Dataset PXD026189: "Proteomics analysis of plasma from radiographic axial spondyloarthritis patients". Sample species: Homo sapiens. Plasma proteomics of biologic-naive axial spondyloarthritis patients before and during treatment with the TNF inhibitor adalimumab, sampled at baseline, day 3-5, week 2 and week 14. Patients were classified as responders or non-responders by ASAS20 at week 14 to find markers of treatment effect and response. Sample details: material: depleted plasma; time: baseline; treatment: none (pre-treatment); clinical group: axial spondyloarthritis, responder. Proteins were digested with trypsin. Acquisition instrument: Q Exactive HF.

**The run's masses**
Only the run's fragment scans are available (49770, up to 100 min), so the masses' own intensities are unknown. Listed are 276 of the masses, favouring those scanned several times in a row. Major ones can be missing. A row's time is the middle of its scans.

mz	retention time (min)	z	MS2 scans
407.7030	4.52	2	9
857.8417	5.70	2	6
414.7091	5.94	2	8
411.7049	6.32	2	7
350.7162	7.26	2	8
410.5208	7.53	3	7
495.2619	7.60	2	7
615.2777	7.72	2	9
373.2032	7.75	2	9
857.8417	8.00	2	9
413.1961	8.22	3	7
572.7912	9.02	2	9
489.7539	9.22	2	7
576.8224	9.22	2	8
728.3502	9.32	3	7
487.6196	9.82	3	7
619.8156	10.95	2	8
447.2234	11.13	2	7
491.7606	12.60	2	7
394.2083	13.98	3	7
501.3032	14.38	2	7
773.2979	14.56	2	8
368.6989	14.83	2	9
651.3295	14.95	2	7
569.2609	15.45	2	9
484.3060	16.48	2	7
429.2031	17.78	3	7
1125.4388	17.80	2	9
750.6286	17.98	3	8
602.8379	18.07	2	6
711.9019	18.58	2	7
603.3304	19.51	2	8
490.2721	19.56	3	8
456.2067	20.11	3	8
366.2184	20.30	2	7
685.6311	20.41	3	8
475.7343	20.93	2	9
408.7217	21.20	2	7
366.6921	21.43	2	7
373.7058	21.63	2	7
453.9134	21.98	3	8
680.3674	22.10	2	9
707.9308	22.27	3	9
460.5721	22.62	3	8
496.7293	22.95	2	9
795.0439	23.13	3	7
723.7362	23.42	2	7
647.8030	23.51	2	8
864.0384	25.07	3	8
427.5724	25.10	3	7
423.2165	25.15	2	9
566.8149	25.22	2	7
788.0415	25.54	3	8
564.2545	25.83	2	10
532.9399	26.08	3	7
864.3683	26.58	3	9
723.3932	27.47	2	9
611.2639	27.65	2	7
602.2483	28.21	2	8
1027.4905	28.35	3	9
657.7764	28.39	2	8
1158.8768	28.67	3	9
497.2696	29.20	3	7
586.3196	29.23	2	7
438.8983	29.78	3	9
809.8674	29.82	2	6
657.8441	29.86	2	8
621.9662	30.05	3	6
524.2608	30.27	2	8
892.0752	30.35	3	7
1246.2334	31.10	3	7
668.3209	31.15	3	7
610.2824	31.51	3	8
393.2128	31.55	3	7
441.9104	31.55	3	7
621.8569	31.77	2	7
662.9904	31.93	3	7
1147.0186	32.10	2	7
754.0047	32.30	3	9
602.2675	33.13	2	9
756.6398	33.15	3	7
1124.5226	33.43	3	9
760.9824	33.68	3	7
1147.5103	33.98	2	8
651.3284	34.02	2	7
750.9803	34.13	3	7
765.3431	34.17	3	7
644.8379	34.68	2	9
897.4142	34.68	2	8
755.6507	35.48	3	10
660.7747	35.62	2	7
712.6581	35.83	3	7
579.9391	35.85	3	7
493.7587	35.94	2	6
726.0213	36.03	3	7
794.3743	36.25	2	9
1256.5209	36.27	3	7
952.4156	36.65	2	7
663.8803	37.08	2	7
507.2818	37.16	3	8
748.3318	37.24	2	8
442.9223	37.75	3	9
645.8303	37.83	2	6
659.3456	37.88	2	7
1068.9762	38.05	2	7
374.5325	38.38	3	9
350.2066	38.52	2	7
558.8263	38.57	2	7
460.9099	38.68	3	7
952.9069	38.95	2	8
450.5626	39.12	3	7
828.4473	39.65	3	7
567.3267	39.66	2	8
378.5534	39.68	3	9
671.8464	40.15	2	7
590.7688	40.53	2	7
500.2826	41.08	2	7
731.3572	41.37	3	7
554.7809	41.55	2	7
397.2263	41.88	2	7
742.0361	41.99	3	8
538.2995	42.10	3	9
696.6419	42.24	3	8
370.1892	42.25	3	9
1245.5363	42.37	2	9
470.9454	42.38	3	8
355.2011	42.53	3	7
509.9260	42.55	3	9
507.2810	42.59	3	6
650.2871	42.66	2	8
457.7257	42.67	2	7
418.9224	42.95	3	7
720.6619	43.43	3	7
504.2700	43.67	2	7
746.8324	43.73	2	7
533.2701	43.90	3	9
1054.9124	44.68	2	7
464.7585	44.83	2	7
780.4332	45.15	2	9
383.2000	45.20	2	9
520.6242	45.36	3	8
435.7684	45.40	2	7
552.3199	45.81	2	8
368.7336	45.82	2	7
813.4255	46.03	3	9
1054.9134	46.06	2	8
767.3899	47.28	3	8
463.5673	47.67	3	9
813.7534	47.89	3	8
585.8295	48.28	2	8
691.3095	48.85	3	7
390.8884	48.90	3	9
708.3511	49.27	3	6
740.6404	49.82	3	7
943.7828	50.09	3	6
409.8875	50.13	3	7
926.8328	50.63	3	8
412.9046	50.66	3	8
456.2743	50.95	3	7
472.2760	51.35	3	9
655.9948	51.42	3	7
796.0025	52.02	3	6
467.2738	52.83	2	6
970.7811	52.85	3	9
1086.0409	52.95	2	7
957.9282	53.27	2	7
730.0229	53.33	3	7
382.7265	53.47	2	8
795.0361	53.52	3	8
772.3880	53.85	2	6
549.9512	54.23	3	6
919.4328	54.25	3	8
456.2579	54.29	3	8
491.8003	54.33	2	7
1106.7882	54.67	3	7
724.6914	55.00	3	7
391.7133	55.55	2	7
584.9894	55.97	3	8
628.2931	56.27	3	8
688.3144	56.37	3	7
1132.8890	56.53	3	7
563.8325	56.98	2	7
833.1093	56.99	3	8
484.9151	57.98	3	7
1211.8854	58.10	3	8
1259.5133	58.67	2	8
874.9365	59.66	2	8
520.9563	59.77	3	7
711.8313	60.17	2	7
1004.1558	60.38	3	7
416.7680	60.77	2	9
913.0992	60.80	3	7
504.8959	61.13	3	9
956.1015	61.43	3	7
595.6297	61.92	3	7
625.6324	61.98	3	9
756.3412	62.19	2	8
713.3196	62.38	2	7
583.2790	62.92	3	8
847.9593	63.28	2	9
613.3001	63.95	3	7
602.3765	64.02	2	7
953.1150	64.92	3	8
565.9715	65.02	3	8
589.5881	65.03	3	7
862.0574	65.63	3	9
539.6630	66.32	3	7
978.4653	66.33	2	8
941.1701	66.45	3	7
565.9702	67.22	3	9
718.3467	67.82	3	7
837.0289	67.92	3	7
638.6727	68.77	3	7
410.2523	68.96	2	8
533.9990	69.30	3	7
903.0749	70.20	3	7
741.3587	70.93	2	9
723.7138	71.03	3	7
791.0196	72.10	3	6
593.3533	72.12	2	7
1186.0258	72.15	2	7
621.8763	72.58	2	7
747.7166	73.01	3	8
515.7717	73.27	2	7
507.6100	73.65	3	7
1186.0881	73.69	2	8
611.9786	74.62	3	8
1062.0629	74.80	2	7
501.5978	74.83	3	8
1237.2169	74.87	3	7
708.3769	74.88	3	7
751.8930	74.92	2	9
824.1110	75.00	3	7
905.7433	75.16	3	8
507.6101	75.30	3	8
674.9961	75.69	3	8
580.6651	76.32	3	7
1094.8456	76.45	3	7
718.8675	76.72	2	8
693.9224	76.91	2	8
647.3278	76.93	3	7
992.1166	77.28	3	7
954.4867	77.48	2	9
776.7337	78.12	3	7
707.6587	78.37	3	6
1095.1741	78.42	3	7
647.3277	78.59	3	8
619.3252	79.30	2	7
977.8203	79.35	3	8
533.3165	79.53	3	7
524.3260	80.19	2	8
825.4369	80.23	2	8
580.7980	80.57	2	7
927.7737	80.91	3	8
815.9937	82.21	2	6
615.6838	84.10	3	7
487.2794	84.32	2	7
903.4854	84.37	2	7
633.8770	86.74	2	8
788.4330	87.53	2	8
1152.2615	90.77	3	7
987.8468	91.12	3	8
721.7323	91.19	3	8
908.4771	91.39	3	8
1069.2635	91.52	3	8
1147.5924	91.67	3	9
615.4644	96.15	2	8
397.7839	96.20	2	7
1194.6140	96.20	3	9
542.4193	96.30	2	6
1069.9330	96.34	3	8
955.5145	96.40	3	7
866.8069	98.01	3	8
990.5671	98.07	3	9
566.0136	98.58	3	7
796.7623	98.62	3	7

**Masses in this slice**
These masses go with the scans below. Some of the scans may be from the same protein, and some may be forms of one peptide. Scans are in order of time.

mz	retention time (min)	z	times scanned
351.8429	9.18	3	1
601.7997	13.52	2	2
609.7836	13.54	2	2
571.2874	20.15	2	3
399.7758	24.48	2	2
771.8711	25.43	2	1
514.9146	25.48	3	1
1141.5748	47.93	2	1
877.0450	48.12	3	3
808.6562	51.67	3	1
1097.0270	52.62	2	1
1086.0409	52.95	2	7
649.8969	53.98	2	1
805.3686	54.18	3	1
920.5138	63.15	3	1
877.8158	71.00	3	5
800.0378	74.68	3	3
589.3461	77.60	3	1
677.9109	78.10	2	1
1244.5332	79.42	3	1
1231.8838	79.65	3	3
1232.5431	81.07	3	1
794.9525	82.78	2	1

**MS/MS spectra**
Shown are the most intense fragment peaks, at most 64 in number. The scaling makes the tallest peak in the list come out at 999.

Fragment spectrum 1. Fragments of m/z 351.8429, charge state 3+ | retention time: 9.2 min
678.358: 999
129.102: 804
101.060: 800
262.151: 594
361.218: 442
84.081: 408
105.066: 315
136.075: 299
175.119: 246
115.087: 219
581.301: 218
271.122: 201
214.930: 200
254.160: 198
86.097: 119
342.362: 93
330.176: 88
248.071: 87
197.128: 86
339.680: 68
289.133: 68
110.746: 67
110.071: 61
Best match: SC(cam)KPGYVSR
Confidence: confident
Source protein: Beta-2-glycoprotein 1 (APOH, P02749)
Fragment matches:
ion	m/z
immonium K-NH3	84.081
immonium Y	136.075
y1	175.119
b2	248.071
y2	262.151
internal C(cam)K	289.133
y6^2	339.680
y3	361.218
y5	581.301
y6	678.358

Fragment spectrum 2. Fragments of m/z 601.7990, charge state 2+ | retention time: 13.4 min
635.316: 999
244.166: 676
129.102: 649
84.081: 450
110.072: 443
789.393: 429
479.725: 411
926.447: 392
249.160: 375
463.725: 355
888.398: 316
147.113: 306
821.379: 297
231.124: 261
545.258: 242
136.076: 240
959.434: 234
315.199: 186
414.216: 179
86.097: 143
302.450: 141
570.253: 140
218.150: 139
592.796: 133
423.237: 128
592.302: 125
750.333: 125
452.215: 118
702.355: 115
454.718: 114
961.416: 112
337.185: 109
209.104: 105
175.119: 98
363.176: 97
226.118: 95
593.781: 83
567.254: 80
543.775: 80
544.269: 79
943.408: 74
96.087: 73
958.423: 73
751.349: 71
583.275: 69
Best match: IYHSHIDAPK plus a sodium ion in place of a proton (+21.982 Da), site not determined
Confidence: fairly confident
Source protein: Ceruloplasmin (CP, P00450)
Fragment matches:
ion	m/z
immonium K-NH3	84.081
immonium L/I	86.097
immonium H	110.072
y1-H2O	129.102
immonium Y	136.076
y1	147.113
y2	244.166
a2	249.160
y3	315.199
b3	414.216
y4	452.215
y8-H2O^2	454.718
y8^2	463.725
y9^2	545.258
parent-H2O^2	592.796
y6	702.355
y7	789.393
b7	888.398
y8	926.447
b8	959.434

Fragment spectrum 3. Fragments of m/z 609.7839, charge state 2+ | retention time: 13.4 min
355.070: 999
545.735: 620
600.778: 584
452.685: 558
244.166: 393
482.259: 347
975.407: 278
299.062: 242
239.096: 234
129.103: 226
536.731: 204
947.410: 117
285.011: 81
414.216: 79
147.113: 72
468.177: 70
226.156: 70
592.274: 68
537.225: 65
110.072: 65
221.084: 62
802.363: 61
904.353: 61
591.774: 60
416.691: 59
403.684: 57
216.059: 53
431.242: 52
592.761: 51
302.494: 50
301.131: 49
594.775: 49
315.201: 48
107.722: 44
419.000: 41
Against scan 2, this peptide measures about 15.97 Da heavier. Recurring here: that scan's b3, y1, y2 and y3. Moved by the same mass: that scan's b7 to 904.353, b8 to 975.407, y4 to 468.177.
Best match: IYHSHIDAPK plus a calcium ion in place of two protons (+37.947 Da), site not determined
Confidence: fairly confident
Source protein: Ceruloplasmin (CP, P00450)
Fragment matches:
ion	m/z
immonium H	110.072
y1-H2O	129.103
y1	147.113
y2-H2O	226.156
y2	244.166
y3	315.201
b3	414.216
b7^2	452.685
y4	468.177
b9^2	536.731
parent-H2O^2	600.778
b7	904.353
a8	947.410
b8	975.407

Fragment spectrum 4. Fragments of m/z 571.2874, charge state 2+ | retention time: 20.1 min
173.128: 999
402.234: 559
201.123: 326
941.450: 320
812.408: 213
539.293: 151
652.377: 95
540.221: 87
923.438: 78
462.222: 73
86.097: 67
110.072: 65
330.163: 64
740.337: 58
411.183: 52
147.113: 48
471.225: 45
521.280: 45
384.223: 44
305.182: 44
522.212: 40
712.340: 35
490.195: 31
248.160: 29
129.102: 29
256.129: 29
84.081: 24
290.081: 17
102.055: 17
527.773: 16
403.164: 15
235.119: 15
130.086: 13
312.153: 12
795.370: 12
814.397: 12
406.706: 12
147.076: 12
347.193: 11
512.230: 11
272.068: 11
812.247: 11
Best match: SLEC(cam)LHPGTK
Confidence: confident
Source protein: Complement factor I (CFI, P05156)
Fragment matches:
ion	m/z
immonium K-NH3	84.081
immonium L/I	86.097
immonium E	102.055
immonium H	110.072
y1-H2O	129.102
y1-NH3	130.086
y1	147.113
a2	173.128
b2	201.123
internal HP	235.119
y2	248.160
internal PGT	256.129
internal EC(cam)-H2O	272.068
internal EC(cam)	290.081
y3	305.182
b3-H2O	312.153
b3	330.163
y4-H2O	384.223
y4	402.234
internal LEC(cam)	403.164
y7^2	406.706
internal C(cam)LH	411.183
y8-H2O^2	462.222
y8^2	471.225
b4	490.195
y5-H2O	521.280
y9^2	527.773
y5	539.293
internal EC(cam)LH	540.221
y6	652.377
a6	712.340
b6	740.337
y7	812.408
y8-H2O	923.438
y8	941.450

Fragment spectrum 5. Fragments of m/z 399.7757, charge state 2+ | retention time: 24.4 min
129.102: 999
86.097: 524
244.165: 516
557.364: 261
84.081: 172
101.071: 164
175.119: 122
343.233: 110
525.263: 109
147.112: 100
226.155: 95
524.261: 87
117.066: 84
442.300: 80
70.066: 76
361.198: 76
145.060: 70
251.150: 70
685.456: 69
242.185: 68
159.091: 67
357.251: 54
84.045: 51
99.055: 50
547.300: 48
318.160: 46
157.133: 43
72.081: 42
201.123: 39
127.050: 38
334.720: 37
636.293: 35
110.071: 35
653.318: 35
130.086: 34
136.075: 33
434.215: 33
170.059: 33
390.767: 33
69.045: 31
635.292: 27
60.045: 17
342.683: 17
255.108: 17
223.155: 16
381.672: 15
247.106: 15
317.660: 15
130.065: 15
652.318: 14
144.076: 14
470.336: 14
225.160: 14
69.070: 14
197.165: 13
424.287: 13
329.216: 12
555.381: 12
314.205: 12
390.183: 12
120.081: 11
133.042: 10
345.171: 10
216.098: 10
Best match: IKSLLPK
Confidence: confident
Source protein: Complement factor I (CFI, P05156)
Fragment matches:
ion	m/z
immonium S	60.045
immonium P	70.066
immonium K-NH3	84.081
immonium L/I	86.097
y1-H2O	129.102
y1-NH3	130.086
y1	147.112
internal SL	201.123
b2-NH3	225.160
y2-H2O	226.155
b2	242.185
y2	244.165
internal SLL	314.205
b3	329.216
y6-NH3^2	334.720
y6^2	343.233
y3	357.251
parent-H2O^2	390.767
b4-H2O	424.287
b4	442.300
y4	470.336
b5	555.381
y5	557.364
y6	685.456

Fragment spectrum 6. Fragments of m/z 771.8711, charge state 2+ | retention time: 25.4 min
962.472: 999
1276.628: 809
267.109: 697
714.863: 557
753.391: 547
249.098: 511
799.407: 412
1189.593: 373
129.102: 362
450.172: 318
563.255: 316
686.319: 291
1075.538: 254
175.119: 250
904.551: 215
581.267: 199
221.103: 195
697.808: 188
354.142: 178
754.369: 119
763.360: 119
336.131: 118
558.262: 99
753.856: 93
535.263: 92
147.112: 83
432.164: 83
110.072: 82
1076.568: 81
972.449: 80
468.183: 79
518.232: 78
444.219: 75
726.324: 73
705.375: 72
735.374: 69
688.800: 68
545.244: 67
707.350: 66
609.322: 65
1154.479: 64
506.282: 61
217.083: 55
Best match: EHSNIYLQNGPDR
Confidence: confident
Source protein: Ceruloplasmin (CP, P00450)
Fragment matches:
ion	m/z
immonium H	110.072
y1	175.119
b2-H2O	249.098
b2	267.109
b3-H2O	336.131
b3	354.142
y4	444.219
b4-H2O	450.172
b4	468.183
y5	558.262
b5-H2O	563.255
b5	581.267
y6	686.319
y12^2	707.350
b6-H2O	726.324
parent-NH3^2	763.360
y7	799.407
y8	962.472
y9	1075.538
y10	1189.593
y11	1276.628

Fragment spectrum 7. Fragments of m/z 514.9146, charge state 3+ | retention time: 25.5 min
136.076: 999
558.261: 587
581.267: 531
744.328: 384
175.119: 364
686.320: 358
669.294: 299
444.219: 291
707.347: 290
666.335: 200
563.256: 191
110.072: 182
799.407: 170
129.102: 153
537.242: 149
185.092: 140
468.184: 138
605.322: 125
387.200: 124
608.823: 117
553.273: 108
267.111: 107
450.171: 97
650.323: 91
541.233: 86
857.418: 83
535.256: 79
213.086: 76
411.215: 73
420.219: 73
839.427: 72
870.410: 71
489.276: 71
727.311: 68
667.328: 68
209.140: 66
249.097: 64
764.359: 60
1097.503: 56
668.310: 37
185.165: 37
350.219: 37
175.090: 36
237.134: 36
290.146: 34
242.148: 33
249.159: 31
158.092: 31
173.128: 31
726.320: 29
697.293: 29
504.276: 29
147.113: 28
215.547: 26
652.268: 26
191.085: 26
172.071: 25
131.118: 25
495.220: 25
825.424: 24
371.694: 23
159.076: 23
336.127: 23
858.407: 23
The same neutral mass as scan 6, at another charge and at about the same time. The peaks in common include scan 6's b4, b5, y1, y4, y5, y6, y7 and y12^2.
Best match: EHSNIYLQNGPDR
Confidence: confident
Source protein: Ceruloplasmin (CP, P00450)
Fragment matches:
ion	m/z
immonium H	110.072
immonium Y	136.076
y1-NH3	158.092
internal NG	172.071
y1	175.119
internal PD-CO	185.092
internal PD	213.086
internal LQ	242.148
b2-H2O	249.097
b2	267.111
y2	290.146
b3-H2O	336.127
y3	387.200
y4	444.219
b4-H2O	450.171
b4	468.184
y5-NH3	541.233
a5	553.273
y5	558.261
b5-H2O	563.256
b5	581.267
y6-H2O	668.310
y6-NH3	669.294
y6	686.320
y12^2	707.347
b6-H2O	726.320
b6-NH3	727.311
b6	744.328
y7	799.407
b7	857.418

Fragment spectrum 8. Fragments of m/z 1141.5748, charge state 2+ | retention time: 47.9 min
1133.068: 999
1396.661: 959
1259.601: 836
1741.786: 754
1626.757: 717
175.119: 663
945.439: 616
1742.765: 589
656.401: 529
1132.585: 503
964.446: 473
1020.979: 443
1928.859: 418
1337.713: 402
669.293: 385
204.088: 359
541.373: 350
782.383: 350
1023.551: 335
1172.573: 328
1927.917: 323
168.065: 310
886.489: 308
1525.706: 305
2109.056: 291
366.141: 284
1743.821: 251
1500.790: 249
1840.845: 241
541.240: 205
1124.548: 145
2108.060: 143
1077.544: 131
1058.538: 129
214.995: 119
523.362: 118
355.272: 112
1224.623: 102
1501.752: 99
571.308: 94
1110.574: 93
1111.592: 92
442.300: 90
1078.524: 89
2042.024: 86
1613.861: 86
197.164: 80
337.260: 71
Best match: KLISVDTEHSNIYLQN(-nh3)GPDR
Confidence: tentative
Other possibilities: KLISVDTEHSNIYLQ(-nh3)NGPDR (doubtful)
The fragments leave the site open.
Source protein: Ceruloplasmin (CP, P00450), if the peptide is right
Fragment matches (top candidate):
ion	m/z
y1	175.119
b3-H2O	337.260
b3	355.272
b4	442.300
b5-H2O	523.362
y5	541.240
b5	541.373
b6	656.401
y6	669.293
y7	782.383
b8	886.489
y8	945.439
y17^2	964.446
y18^2	1020.979
b9	1023.551
y9	1058.538
y19^2	1077.544
b10	1110.574
parent-H2O^2	1132.585
parent-NH3^2	1133.068
y10	1172.573
b11	1224.623
y11	1259.601
b12	1337.713
y12	1396.661
b13	1500.790
y13	1525.706
b14	1613.861
y14	1626.757
y15	1741.786
y16	1840.845
b19	2108.060
b19 13C	2109.056

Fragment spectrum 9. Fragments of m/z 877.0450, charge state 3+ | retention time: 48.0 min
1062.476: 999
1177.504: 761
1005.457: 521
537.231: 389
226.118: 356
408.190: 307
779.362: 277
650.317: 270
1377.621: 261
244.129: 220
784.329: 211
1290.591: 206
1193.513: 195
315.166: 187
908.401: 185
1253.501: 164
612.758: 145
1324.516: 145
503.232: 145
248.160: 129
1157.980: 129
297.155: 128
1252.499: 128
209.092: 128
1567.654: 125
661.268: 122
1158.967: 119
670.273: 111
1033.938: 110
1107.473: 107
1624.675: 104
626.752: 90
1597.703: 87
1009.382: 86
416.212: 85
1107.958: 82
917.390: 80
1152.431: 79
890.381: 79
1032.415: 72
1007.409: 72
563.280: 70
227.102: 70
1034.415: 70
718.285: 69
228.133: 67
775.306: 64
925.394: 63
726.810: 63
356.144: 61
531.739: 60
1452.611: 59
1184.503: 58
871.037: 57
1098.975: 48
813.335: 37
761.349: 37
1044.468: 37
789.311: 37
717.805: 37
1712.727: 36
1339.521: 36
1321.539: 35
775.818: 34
Best match: DKATFGC(cam)HDGYSLDGPEEIEC(cam)TK
Confidence: confident
Source protein: Beta-2-glycoprotein 1 (APOH, P02749)
Fragment matches:
ion	m/z
b2-H2O	226.118
b2-NH3	227.102
b2	244.129
y2	248.160
b3-H2O	297.155
b3	315.166
internal PEE	356.144
y3	408.190
b4	416.212
y8^2	503.232
y9^2	531.739
y4	537.231
b5	563.280
b11^2	626.752
y5	650.317
b12-H2O^2	661.268
b12^2	670.273
b13-H2O^2	717.805
b13^2	726.810
y6-H2O	761.349
b14-NH3^2	775.818
y6	779.362
b14^2	784.329
parent-H2O^3	871.037
y7-H2O	890.381
y7	908.401
b8	917.390
y16^2	925.394
y8	1005.457
b9	1032.415
y18^2	1033.938
y9-H2O	1044.468
y9	1062.476
y19^2	1107.473
y20^2	1157.980
y10	1177.504
y21-H2O^2	1184.503
y21^2	1193.513
b11	1252.499
b11 13C	1253.501
y11	1290.591
b12-H2O	1321.539
b12	1339.521
y12	1377.621
b13	1452.611
b14	1567.654
y14	1597.703
b15	1624.675
y15	1712.727

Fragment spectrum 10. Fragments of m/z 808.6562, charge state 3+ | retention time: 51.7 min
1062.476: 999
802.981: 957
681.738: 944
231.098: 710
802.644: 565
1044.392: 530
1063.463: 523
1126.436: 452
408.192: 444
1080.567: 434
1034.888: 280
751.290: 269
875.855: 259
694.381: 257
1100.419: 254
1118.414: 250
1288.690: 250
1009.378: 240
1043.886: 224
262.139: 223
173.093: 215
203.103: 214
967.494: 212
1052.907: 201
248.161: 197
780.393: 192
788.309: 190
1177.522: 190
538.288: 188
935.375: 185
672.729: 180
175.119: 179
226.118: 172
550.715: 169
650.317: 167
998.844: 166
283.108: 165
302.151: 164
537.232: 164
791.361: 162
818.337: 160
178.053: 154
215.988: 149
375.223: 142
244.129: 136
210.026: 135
Compared with scan 9, this peptide measures about 205.17 Da lighter. Recurring here: scan 9's y2, y3, y4, y5 and y9. Moved by the same mass, divided by the ion's charge: that scan's b14^2 to 681.738 (b12^2 here).
Best match: ATFGC(cam)HDGYSLDGPEEIEC(cam)TK and a potassium ion in place of a proton (+37.956 Da), position not fixed by the fragments
Confidence: fairly confident
Source protein: Beta-2-glycoprotein 1 (APOH, P02749)
Fragment matches:
ion	m/z
b2	173.093
y2	248.161
b3-H2O	302.151
y3	408.192
y4	537.232
y5	650.317
b12-H2O^2	672.729
b12^2	681.738
y19^3	751.290
parent-H2O^3	802.644
parent-NH3^3	802.981
y14^2	818.337
y15^2	875.855
b17-H2O^2	935.375
b9	1009.378
y18-H2O^2	1043.886
y18-NH3^2	1044.392
y18^2	1052.907
y9	1062.476
y19^2	1126.436

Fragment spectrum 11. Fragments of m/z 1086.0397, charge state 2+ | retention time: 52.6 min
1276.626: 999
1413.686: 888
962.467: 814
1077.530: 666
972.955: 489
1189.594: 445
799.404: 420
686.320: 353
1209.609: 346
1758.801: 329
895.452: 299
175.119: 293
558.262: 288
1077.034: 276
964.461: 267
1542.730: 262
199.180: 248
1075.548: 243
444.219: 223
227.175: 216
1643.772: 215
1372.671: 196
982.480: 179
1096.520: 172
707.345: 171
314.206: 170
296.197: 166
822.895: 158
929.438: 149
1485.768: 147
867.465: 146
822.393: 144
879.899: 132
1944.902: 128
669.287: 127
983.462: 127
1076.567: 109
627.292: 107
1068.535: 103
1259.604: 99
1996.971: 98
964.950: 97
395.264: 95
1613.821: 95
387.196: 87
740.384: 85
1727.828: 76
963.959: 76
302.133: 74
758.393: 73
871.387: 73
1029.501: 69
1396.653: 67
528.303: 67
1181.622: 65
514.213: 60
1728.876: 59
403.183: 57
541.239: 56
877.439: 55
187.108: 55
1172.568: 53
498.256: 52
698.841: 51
Relative to scan 6, this peptide measures about 628.34 Da heavier. Shared peaks include scan 6's y5, y6, y7, y8, y9, y10, y11 and y12^2. Shifted by that mass: that scan's b2 to 895.452 (b8 here), b3 to 982.480 (b9 here), b4 to 1096.520 (b10 here), b5 to 1209.609 (b11 here).
Best match: LISVDTEHSNIYLQNGPDR
Confidence: confident
Source protein: Ceruloplasmin (CP, P00450)
Fragment matches:
ion	m/z
y1	175.119
internal SV	187.108
a2	199.180
b2	227.175
b3-H2O	296.197
internal SVD	302.133
b3	314.206
y3	387.196
b4-H2O	395.264
internal SVDT	403.183
y4	444.219
b5	528.303
y5-NH3	541.239
y5	558.262
y6	686.320
y12^2	707.345
b7-H2O	740.384
b7	758.393
y7	799.404
y14^2	822.393
y14^2 13C	822.895
y15-NH3^2	871.387
b8-H2O	877.439
y15^2	879.899
b8	895.452
y16^2	929.438
y8	962.467
y17^2	972.955
b9	982.480
y18^2	1029.501
a10	1068.535
y9	1075.548
parent-H2O^2	1077.034
parent-NH3^2	1077.530
b10	1096.520
y10-NH3	1172.568
y10	1189.594
b11	1209.609
y11-NH3	1259.604
y11	1276.626
b12	1372.671
y12-NH3	1396.653
y12	1413.686
b13	1485.768
y13	1542.730
b14	1613.821
y14	1643.772
y15	1758.801
y17	1944.902
b18	1996.971

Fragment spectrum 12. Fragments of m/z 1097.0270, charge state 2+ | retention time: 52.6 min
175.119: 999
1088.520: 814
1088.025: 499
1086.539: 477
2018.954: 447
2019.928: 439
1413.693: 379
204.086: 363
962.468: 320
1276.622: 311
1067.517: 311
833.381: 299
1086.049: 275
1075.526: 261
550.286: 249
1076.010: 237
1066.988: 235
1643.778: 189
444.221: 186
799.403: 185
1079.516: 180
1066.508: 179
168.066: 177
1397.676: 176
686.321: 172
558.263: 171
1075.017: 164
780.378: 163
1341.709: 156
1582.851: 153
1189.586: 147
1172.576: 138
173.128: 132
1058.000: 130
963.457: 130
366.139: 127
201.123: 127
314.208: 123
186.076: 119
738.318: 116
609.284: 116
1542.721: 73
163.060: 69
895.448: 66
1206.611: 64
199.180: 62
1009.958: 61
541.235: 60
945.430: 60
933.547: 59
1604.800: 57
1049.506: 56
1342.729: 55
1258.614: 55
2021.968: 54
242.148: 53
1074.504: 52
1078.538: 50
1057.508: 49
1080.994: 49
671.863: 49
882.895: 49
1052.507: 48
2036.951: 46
Compared with scan 11, this peptide measures about 21.97 Da heavier. Shared peaks include scan 11's y6, y7, y8, y10, y11, y12, y13 and y14. Moved by the same mass: that scan's b5 to 550.286, b7 to 780.378, b18 to 2018.954.
Best match: LISVDTEHSNIYLQNGPDR with a sodium ion in place of a proton (+21.982 Da); the site is not settled
Confidence: fairly confident
Source protein: Ceruloplasmin (CP, P00450)
Fragment matches:
ion	m/z
internal IS-CO	173.128
y1	175.119
a2	199.180
internal IS	201.123
internal LQ	242.148
b3	314.208
y4	444.221
y5-NH3	541.235
b5	550.286
y5	558.263
y6	686.321
b7	780.378
y7	799.403
y8-NH3	945.430
y8	962.468
b18^2	1009.958
parent-H2O^2	1088.025
parent-NH3^2	1088.520
y10-NH3	1172.576
y10	1189.586
y11-H2O	1258.614
y11	1276.622
y12	1413.693
y13	1542.721
y14	1643.778
b18	2018.954

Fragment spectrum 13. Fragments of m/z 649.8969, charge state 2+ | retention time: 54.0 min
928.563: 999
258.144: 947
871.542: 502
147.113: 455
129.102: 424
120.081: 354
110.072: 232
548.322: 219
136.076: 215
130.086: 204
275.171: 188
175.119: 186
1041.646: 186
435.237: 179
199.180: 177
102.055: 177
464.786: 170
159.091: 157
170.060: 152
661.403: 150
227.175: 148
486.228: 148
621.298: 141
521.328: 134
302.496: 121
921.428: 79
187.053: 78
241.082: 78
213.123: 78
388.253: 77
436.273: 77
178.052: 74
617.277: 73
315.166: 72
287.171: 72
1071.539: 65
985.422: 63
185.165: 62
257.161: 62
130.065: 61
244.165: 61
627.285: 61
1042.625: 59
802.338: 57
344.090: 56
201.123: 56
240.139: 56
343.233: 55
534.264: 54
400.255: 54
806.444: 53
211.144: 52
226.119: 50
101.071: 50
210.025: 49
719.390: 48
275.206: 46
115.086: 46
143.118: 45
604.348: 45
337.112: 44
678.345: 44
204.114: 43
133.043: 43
Best match: SGLIGPLIIC(cam)KK
Confidence: tentative
Other possibilities: SGLIGPLLIC(cam)KK (tentative)
These differ only by I and L, which have the same mass.
Source protein: Ceruloplasmin (CP, P00450) (or a close relative)
Fragment matches (top candidate):
ion	m/z
y1-H2O	129.102
y1-NH3	130.086
immonium C(cam)	133.043
y1	147.113
internal LI-CO	199.180
internal PL	211.144
internal LI	227.175
b3	258.144
y2	275.206
y3	435.237
y7^2	436.273
y8^2	464.786
y9^2	521.328
y4	548.322
y5	661.403
y7	871.542
y8	928.563
y9	1041.646

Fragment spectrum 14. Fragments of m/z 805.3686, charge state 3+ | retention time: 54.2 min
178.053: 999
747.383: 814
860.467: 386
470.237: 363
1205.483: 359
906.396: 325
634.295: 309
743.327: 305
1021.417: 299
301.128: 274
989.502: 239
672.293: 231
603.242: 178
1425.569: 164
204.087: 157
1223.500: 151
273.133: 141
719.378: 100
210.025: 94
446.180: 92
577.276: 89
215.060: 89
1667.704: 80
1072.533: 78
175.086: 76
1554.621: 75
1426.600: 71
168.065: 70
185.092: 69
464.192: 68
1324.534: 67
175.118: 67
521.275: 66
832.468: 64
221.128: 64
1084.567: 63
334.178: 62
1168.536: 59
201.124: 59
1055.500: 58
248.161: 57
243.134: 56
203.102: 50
Best match: HYYIGIIETTW(ox)DYASDHGEK
Confidence: fairly confident
Source protein: Ceruloplasmin (CP, P00450)
Fragment matches:
ion	m/z
internal TT-H2O	185.092
internal TT	203.102
internal IE	243.134
a2	273.133
b2	301.128
b3-H2O	446.180
b3	464.192
y4	470.237
b4	577.276
y10-H2O^2	603.242
b5	634.295
y6	672.293
y7	743.327
b6	747.383
a7	832.468
b7	860.467
y8	906.396
b8	989.502
y9	1021.417
b9-H2O	1072.533
y10-H2O	1205.483
y10	1223.500
y11	1324.534
y12	1425.569
y13	1554.621
y14	1667.704

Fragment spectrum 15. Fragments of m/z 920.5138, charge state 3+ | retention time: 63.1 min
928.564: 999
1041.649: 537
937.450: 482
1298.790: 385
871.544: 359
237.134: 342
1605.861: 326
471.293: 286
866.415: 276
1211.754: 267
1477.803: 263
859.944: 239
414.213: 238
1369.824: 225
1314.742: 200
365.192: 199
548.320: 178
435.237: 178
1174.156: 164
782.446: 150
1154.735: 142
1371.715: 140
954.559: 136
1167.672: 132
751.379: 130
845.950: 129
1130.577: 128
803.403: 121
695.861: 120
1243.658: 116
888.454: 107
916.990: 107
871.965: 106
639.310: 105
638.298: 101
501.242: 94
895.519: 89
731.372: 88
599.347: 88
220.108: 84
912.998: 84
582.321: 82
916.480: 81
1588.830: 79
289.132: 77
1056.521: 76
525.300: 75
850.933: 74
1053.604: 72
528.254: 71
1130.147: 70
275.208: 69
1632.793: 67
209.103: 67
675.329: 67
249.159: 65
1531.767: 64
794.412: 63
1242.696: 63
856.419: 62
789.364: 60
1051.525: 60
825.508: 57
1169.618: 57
Best match: IYHSHIDAPKDIASGLIGPLIIC(cam)KK
Confidence: confident
Source protein: Ceruloplasmin (CP, P00450)
Fragment matches:
ion	m/z
a2	249.159
y2	275.208
internal C(cam)K	289.132
b3	414.213
y3	435.237
b4	501.242
internal PKDIA	525.300
y4	548.320
b5	638.298
b11^2	639.310
b12^2	695.861
b13^2	731.372
b6	751.379
b15^2	803.403
b16-H2O^2	850.933
b16^2	859.944
b7	866.415
y7	871.544
b17^2	916.480
b17^2 13C	916.990
y8	928.564
b8	937.450
y9	1041.649
y21^2	1130.147
y10	1154.735
y11	1211.754
y12	1298.790
y13	1369.824
b14-NH3	1531.767

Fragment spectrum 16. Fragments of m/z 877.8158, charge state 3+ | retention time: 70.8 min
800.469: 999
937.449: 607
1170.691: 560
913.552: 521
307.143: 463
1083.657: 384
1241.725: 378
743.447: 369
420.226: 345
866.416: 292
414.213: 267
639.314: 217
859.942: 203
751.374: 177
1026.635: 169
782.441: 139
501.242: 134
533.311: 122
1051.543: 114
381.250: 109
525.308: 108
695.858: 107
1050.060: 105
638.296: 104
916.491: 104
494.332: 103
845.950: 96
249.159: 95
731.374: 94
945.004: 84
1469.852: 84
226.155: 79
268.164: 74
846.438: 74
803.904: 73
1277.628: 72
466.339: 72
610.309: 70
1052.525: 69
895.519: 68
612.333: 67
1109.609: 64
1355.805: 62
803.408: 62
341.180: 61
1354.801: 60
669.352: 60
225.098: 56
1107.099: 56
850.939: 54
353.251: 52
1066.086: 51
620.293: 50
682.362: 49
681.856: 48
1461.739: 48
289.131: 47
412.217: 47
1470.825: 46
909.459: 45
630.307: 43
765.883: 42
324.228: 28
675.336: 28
Against scan 15, the neutral mass is about 128.09 Da lighter. Shared peaks include that scan's b7, b8, b11^2, b12^2, b13^2, b15^2, b16^2 and b17^2. Moved by the same mass: scan 15's y3 to 307.143 (y2 here), y4 to 420.226 (y3 here), y7 to 743.447 (y6 here), y8 to 800.469 (y7 here), y9 to 913.552 (y8 here).
Best match: IYHSHIDAPKDIASGLIGPLIIC(cam)K
Confidence: confident
Source protein: Ceruloplasmin (CP, P00450)
Fragment matches:
ion	m/z
internal HS	225.098
internal PK	226.155
a2	249.159
internal IGP	268.164
y2-H2O	289.131
y2	307.143
internal PLI	324.228
internal PKD	341.180
internal LIGP	381.250
internal DAPK	412.217
b3	414.213
y3	420.226
b4	501.242
y4	533.311
a5	610.309
internal PKDIAS	612.333
b5-H2O	620.293
b11-H2O^2	630.307
b5	638.296
b11^2	639.314
b12^2	695.858
b13^2	731.374
y6	743.447
b6	751.374
b14-H2O^2	765.883
y7	800.469
b15^2	803.408
b15^2 13C	803.904
b16-H2O^2	850.939
b16^2	859.942
b7	866.416
a8	909.459
y8	913.552
b17^2	916.491
b8	937.449
b18^2	945.004
y9	1026.635
b20^2	1050.060
y20^2	1066.086
y10	1083.657
y21^2	1109.609
y11	1170.691
y12	1241.725
b11	1277.628
y13	1354.801
y13 13C	1355.805
b13	1461.739
y14	1469.852

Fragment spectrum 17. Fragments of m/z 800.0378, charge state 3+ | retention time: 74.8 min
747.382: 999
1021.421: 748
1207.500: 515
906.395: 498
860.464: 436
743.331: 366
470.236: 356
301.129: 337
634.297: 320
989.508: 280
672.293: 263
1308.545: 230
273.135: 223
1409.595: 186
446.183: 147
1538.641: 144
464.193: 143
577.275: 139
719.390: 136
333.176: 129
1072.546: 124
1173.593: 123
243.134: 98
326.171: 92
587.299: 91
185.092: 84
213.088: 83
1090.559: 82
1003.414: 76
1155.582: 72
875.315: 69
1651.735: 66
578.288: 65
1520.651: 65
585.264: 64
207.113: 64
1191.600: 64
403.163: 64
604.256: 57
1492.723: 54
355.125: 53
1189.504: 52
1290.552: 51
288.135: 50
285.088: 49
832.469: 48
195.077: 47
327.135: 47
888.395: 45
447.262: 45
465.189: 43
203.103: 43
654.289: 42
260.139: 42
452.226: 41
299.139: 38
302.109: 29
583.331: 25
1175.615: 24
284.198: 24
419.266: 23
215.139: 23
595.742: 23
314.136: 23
Against scan 14, the neutral mass is about 15.99 Da lighter. Shared peaks include that scan's b6, b7, b8, y4, y6, y7, y8 and y9. Shifted by that mass: that scan's y10 to 1207.500, y11 to 1308.545, y12 to 1409.595, y13 to 1538.641, y14 to 1651.735.
Best match: HYYIGIIETTWDYASDHGEK
Confidence: confident
Source protein: Ceruloplasmin (CP, P00450)
Fragment matches:
ion	m/z
internal TT-H2O	185.092
internal TT	203.103
internal IE-CO	215.139
internal IE	243.134
internal TW-CO	260.139
a2	273.135
internal IGI	284.198
internal TW	288.135
internal YY-CO	299.139
b2	301.129
internal YY	327.135
y3	333.176
internal TWD	403.163
b3-H2O	446.183
internal YIGI	447.262
y4-H2O	452.226
b3	464.193
y4	470.236
b4	577.275
y5	585.264
b10-H2O^2	587.299
y10-NH3^2	595.742
y10^2	604.256
b5	634.297
y6-H2O	654.289
y6	672.293
a6	719.390
y7	743.331
b6	747.382
a7	832.469
b7	860.464
y8	906.395
b8	989.508
y9-H2O	1003.414
y9	1021.421
b9-H2O	1072.546
b9	1090.559
b10-H2O	1173.593
b10	1191.600
y10	1207.500
y11	1308.545
y12	1409.595
b12	1492.723
y13	1538.641
y14	1651.735

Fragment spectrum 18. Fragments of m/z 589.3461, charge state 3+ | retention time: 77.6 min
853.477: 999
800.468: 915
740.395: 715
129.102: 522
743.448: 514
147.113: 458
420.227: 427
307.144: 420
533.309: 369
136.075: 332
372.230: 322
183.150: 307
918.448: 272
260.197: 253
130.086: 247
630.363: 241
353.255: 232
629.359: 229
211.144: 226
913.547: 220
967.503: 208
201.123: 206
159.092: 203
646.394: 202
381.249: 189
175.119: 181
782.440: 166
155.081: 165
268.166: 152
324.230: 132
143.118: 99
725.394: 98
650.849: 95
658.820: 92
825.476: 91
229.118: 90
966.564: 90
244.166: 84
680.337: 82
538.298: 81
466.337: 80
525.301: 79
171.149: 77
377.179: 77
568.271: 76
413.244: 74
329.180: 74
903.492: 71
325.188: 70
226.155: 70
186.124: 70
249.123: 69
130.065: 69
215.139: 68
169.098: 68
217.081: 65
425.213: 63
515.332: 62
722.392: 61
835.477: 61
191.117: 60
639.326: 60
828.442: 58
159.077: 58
Compared with scan 16, this peptide measures about 865.41 Da lighter. Recurring here: that scan's y2, y3, y4, y6, y7 and y8.
Best match: APKDIASGLIGPLIIC(cam)K
Confidence: confident
Source protein: Ceruloplasmin (CP, P00450)
Fragment matches:
ion	m/z
y1-H2O	129.102
y1-NH3	130.086
y1	147.113
internal GP	155.081
internal AS	159.077
b2	169.098
internal PL-CO	183.150
internal DI-CO	201.123
internal PL	211.144
internal PK	226.155
internal DI	229.118
internal IGP	268.166
y2	307.144
internal PLI	324.230
internal IASG	329.180
y6^2	372.230
internal LIGP	381.249
y3	420.227
b5	525.301
y4	533.309
y5-NH3	629.359
y5	646.394
b8-H2O	722.392
b8	740.395
y6	743.448
y7	800.468
b9-H2O	835.477
b9	853.477
y8	913.547
b10	966.564

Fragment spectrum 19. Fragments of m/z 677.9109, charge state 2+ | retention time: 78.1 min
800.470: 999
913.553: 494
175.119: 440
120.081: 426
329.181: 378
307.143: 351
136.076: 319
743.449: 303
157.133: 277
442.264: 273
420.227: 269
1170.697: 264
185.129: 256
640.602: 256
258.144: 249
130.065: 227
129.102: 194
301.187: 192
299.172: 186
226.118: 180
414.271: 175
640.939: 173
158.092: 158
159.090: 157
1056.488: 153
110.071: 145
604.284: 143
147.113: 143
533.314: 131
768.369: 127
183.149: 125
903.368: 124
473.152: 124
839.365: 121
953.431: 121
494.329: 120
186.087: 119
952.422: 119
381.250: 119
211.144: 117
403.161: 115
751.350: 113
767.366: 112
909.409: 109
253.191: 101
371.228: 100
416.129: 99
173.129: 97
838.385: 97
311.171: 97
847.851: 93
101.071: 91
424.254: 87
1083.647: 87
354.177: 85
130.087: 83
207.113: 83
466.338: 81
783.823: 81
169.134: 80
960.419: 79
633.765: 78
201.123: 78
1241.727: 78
Relative to scan 18, this peptide measures about 411.21 Da lighter. The peaks in common include scan 18's y1, y2, y3, y4, y6, y7 and y8. Moved by the same mass: scan 18's b8 to 329.181 (b4 here), b9 to 442.264 (b5 here).
Best match: IASGLIGPLIIC(cam)K
Confidence: confident
Source protein: Ceruloplasmin (CP, P00450)
Fragment matches:
ion	m/z
y1-H2O	129.102
y1-NH3	130.087
y1	147.113
a2	157.133
b2	185.129
internal SGL	258.144
a4	301.187
y2	307.143
b4-H2O	311.171
b4	329.181
internal SGLI	371.228
internal LIGP	381.250
a5	414.271
y3	420.227
b5-H2O	424.254
b5	442.264
y4	533.314
y6	743.449
y7	800.470
y8	913.553
y11	1170.697
y12	1241.727

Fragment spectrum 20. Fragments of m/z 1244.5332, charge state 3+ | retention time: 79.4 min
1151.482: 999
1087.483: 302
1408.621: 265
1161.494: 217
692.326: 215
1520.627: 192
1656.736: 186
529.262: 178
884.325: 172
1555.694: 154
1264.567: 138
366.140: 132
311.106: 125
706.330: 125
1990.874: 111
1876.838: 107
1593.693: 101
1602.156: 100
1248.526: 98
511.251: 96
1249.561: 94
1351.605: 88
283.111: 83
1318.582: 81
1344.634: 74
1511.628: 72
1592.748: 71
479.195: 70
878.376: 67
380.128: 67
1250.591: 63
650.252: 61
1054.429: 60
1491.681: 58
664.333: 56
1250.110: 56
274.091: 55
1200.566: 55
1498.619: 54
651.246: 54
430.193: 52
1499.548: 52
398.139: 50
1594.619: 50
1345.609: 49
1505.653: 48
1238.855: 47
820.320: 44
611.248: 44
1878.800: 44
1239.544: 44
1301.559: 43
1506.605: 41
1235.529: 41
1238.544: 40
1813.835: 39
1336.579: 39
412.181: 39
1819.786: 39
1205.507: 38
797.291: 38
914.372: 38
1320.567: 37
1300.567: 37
Best match: ADDKVYPGEQYTYMLLATEEQSPGEGDGNC(cam)VTR with a potassium ion in place of a proton (+37.956 Da) (unlocalised)
Confidence: tentative
Source protein: Ceruloplasmin (CP, P00450), if the peptide is right
Fragment matches:
ion	m/z
b4-H2O	412.181
b4	430.193
b5-H2O	511.251
b5	529.262
a6	664.333
b6	692.326
y6	706.330
y8	878.376
y11	1161.494
parent-H2O^3	1238.544
parent-NH3^3	1238.855
y12	1248.526
y24-NH3^2	1351.605
y27-H2O^2	1511.628
y27^2	1520.627
y28^2	1602.156

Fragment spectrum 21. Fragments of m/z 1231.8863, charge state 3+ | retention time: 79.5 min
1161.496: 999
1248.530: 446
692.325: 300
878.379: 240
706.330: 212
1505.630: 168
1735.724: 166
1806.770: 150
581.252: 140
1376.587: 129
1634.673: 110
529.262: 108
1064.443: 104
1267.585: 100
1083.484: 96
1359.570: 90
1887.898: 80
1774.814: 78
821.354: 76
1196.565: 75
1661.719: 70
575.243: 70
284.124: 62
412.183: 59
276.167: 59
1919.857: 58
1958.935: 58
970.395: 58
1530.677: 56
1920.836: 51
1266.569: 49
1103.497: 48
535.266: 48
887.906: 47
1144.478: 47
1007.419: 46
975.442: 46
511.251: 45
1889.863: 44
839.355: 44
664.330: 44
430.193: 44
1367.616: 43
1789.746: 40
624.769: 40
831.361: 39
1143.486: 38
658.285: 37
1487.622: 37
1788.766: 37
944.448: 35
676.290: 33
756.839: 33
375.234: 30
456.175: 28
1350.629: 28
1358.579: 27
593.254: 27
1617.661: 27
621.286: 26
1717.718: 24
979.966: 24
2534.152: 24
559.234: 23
Best match: ADDKVYPGEQYTYMLLATEEQSPGEGDGNC(cam)VTR
Confidence: confident
Source protein: Ceruloplasmin (CP, P00450)
Fragment matches:
ion	m/z
y2	276.167
internal PGE	284.124
y3	375.234
b4-H2O	412.183
b4	430.193
internal PGEGD	456.175
b5-H2O	511.251
b5	529.262
y4	535.266
internal PGEQY	575.243
y11^2	581.252
y12^2	624.769
a6	664.330
internal PGEQYT	676.290
b6	692.325
y6	706.330
b13-H2O^2	756.839
y7	821.354
b14^2	831.361
y8	878.379
b15^2	887.906
b16^2	944.448
b9	975.442
b17^2	979.966
y9	1007.419
y10	1064.443
b10	1103.497
y11-H2O	1143.486
y11-NH3	1144.478
y11	1161.496
y12	1248.530
b11	1266.569
y13-H2O	1358.579
y13-NH3	1359.570
b12	1367.616
y13	1376.587
y14-H2O	1487.622
y14	1505.630
b13	1530.677
y15	1634.673
b14	1661.719
y16-H2O	1717.718
y16	1735.724
b15	1774.814
y17-NH3	1789.746
y17	1806.770
b16	1887.898
y18	1919.857
b17	1958.935

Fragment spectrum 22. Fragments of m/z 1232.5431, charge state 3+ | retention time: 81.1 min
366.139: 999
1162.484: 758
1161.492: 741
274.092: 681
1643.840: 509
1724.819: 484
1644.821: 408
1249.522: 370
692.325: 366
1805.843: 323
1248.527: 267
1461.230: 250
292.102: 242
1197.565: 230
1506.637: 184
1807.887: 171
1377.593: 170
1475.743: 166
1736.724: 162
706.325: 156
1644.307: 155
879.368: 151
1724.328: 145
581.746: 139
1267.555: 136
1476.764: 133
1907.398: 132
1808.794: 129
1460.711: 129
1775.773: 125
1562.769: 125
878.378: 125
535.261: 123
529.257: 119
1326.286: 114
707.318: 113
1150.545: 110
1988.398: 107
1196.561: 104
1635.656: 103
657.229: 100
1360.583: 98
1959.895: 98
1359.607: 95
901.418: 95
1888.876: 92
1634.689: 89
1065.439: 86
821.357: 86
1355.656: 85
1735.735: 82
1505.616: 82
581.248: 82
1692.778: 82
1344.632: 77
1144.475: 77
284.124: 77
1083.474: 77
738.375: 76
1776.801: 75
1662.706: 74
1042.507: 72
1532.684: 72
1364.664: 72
Best match: ADDKVYPGEQ(deam)YTYMLLATEEQSPGEGDGNC(cam)VTR as its M+1 isotope
Confidence: fairly confident
Source protein: Ceruloplasmin (CP, P00450)
Fragment matches:
ion	m/z
internal PGE	284.124
b5	529.257
y4	535.261
y11^2	581.248
y11^2 13C	581.746
b6	692.325
y6	706.325
y7	821.357
y8	878.378
y11-NH3	1144.475
y11	1161.492
y12	1248.527
b11-H2O	1249.522
b11	1267.555
y24^2	1360.583
y14	1505.616
y15	1634.689
b14	1662.706
y16	1735.735
y16 13C	1736.724
b15	1775.773
b16	1888.876
b17	1959.895

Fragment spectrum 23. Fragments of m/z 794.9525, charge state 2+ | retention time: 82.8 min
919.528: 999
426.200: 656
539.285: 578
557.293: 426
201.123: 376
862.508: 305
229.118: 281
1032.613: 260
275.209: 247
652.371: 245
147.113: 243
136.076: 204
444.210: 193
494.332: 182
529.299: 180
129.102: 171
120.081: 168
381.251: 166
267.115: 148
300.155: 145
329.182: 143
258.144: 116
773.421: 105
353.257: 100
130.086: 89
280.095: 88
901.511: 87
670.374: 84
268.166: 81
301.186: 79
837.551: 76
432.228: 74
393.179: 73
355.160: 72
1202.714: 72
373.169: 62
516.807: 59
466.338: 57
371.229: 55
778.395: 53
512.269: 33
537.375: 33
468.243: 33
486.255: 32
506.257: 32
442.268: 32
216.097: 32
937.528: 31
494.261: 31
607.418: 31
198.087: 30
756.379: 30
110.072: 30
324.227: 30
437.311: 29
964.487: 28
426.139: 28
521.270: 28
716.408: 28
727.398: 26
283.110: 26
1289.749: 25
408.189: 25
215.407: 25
Best match: DIASGLIGPLIIC(triox)KK
Confidence: fairly confident
Source protein: Ceruloplasmin (CP, P00450)
Fragment matches:
ion	m/z
y1-H2O	129.102
y1-NH3	130.086
y1	147.113
internal ASG-H2O	198.087
a2	201.123
internal ASG	216.097
b2	229.118
internal SGL	258.144
internal IGP	268.166
y2	275.209
internal C(triox)K	280.095
b3	300.155
internal PLI	324.227
internal IASG	329.182
internal SGLI	371.229
internal LIGP	381.251
internal IC(triox)K	393.179
y3-H2O	408.189
y3	426.200
internal PLII	437.311
b5	444.210
y9^2	516.807
a6	529.299
y4	539.285
b6	557.293
y5	652.371
b7	670.374
b8	727.398
y7	862.508
y8	919.528
b10	937.528
y9	1032.613
y11	1202.714
y12	1289.749

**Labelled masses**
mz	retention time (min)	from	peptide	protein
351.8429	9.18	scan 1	SC(cam)KPGYVSR	APOH
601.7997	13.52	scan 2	IYHSHIDAPK + a sodium ion in place of a proton (+21.982 Da) (site open)	CP
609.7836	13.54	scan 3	IYHSHIDAPK with a calcium ion in place of two protons (+37.947 Da); the site is not settled	CP
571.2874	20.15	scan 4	SLEC(cam)LHPGTK	CFI
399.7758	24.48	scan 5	IKSLLPK	CFI
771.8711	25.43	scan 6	EHSNIYLQNGPDR	CP
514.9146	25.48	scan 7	EHSNIYLQNGPDR	CP
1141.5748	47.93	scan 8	KLISVDTEHSNIYLQN(-nh3)GPDR (uncertain)	CP, if the peptide is right
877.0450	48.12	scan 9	DKATFGC(cam)HDGYSLDGPEEIEC(cam)TK	APOH
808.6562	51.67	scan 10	ATFGC(cam)HDGYSLDGPEEIEC(cam)TK with a potassium ion in place of a proton (+37.956 Da) (unlocalised)	APOH
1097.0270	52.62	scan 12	LISVDTEHSNIYLQNGPDR and a sodium ion in place of a proton (+21.982 Da), position not fixed by the fragments	CP
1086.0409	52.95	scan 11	LISVDTEHSNIYLQNGPDR	CP
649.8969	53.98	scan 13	SGLIGPLIIC(cam)KK (I or L uncertain)	CP (or a close relative)
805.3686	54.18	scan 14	HYYIGIIETTW(ox)DYASDHGEK	CP
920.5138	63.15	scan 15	IYHSHIDAPKDIASGLIGPLIIC(cam)KK	CP
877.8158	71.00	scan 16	IYHSHIDAPKDIASGLIGPLIIC(cam)K	CP
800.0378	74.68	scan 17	HYYIGIIETTWDYASDHGEK	CP
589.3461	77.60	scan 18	APKDIASGLIGPLIIC(cam)K	CP
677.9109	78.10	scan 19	IASGLIGPLIIC(cam)K	CP
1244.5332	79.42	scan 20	ADDKVYPGEQYTYMLLATEEQSPGEGDGNC(cam)VTR + a potassium ion in place of a proton (+37.956 Da) (site open) (only a guess)	CP, if the peptide is right
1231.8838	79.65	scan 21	ADDKVYPGEQYTYMLLATEEQSPGEGDGNC(cam)VTR	CP
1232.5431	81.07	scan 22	ADDKVYPGEQ(deam)YTYMLLATEEQSPGEGDGNC(cam)VTR as its M+1 isotope	CP
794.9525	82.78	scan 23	DIASGLIGPLIIC(triox)KK	CP

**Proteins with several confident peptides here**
- Scans 1, 9 and 10: 3 peptides of Beta-2-glycoprotein 1 (APOH, P02749). These scans cover residues 50-58 and 228-250 of its 345 residues.
- Scans 2, 3, 6, 7, 11, 12, 13, 14, 15, 16, 17, 18, 19, 21, 22 and 23: 11 peptides of Ceruloplasmin (CP, P00450). These scans cover residues 23-42, 44-62 and 145-202 of its 1065 residues. 1 of the peptides could also come from a close relative. Scans 8 and 20 may belong here too.
- Scans 4 and 5: 2 peptides of Complement factor I (CFI, P05156). These scans cover residues 90-99 and 318-324 of its 583 residues.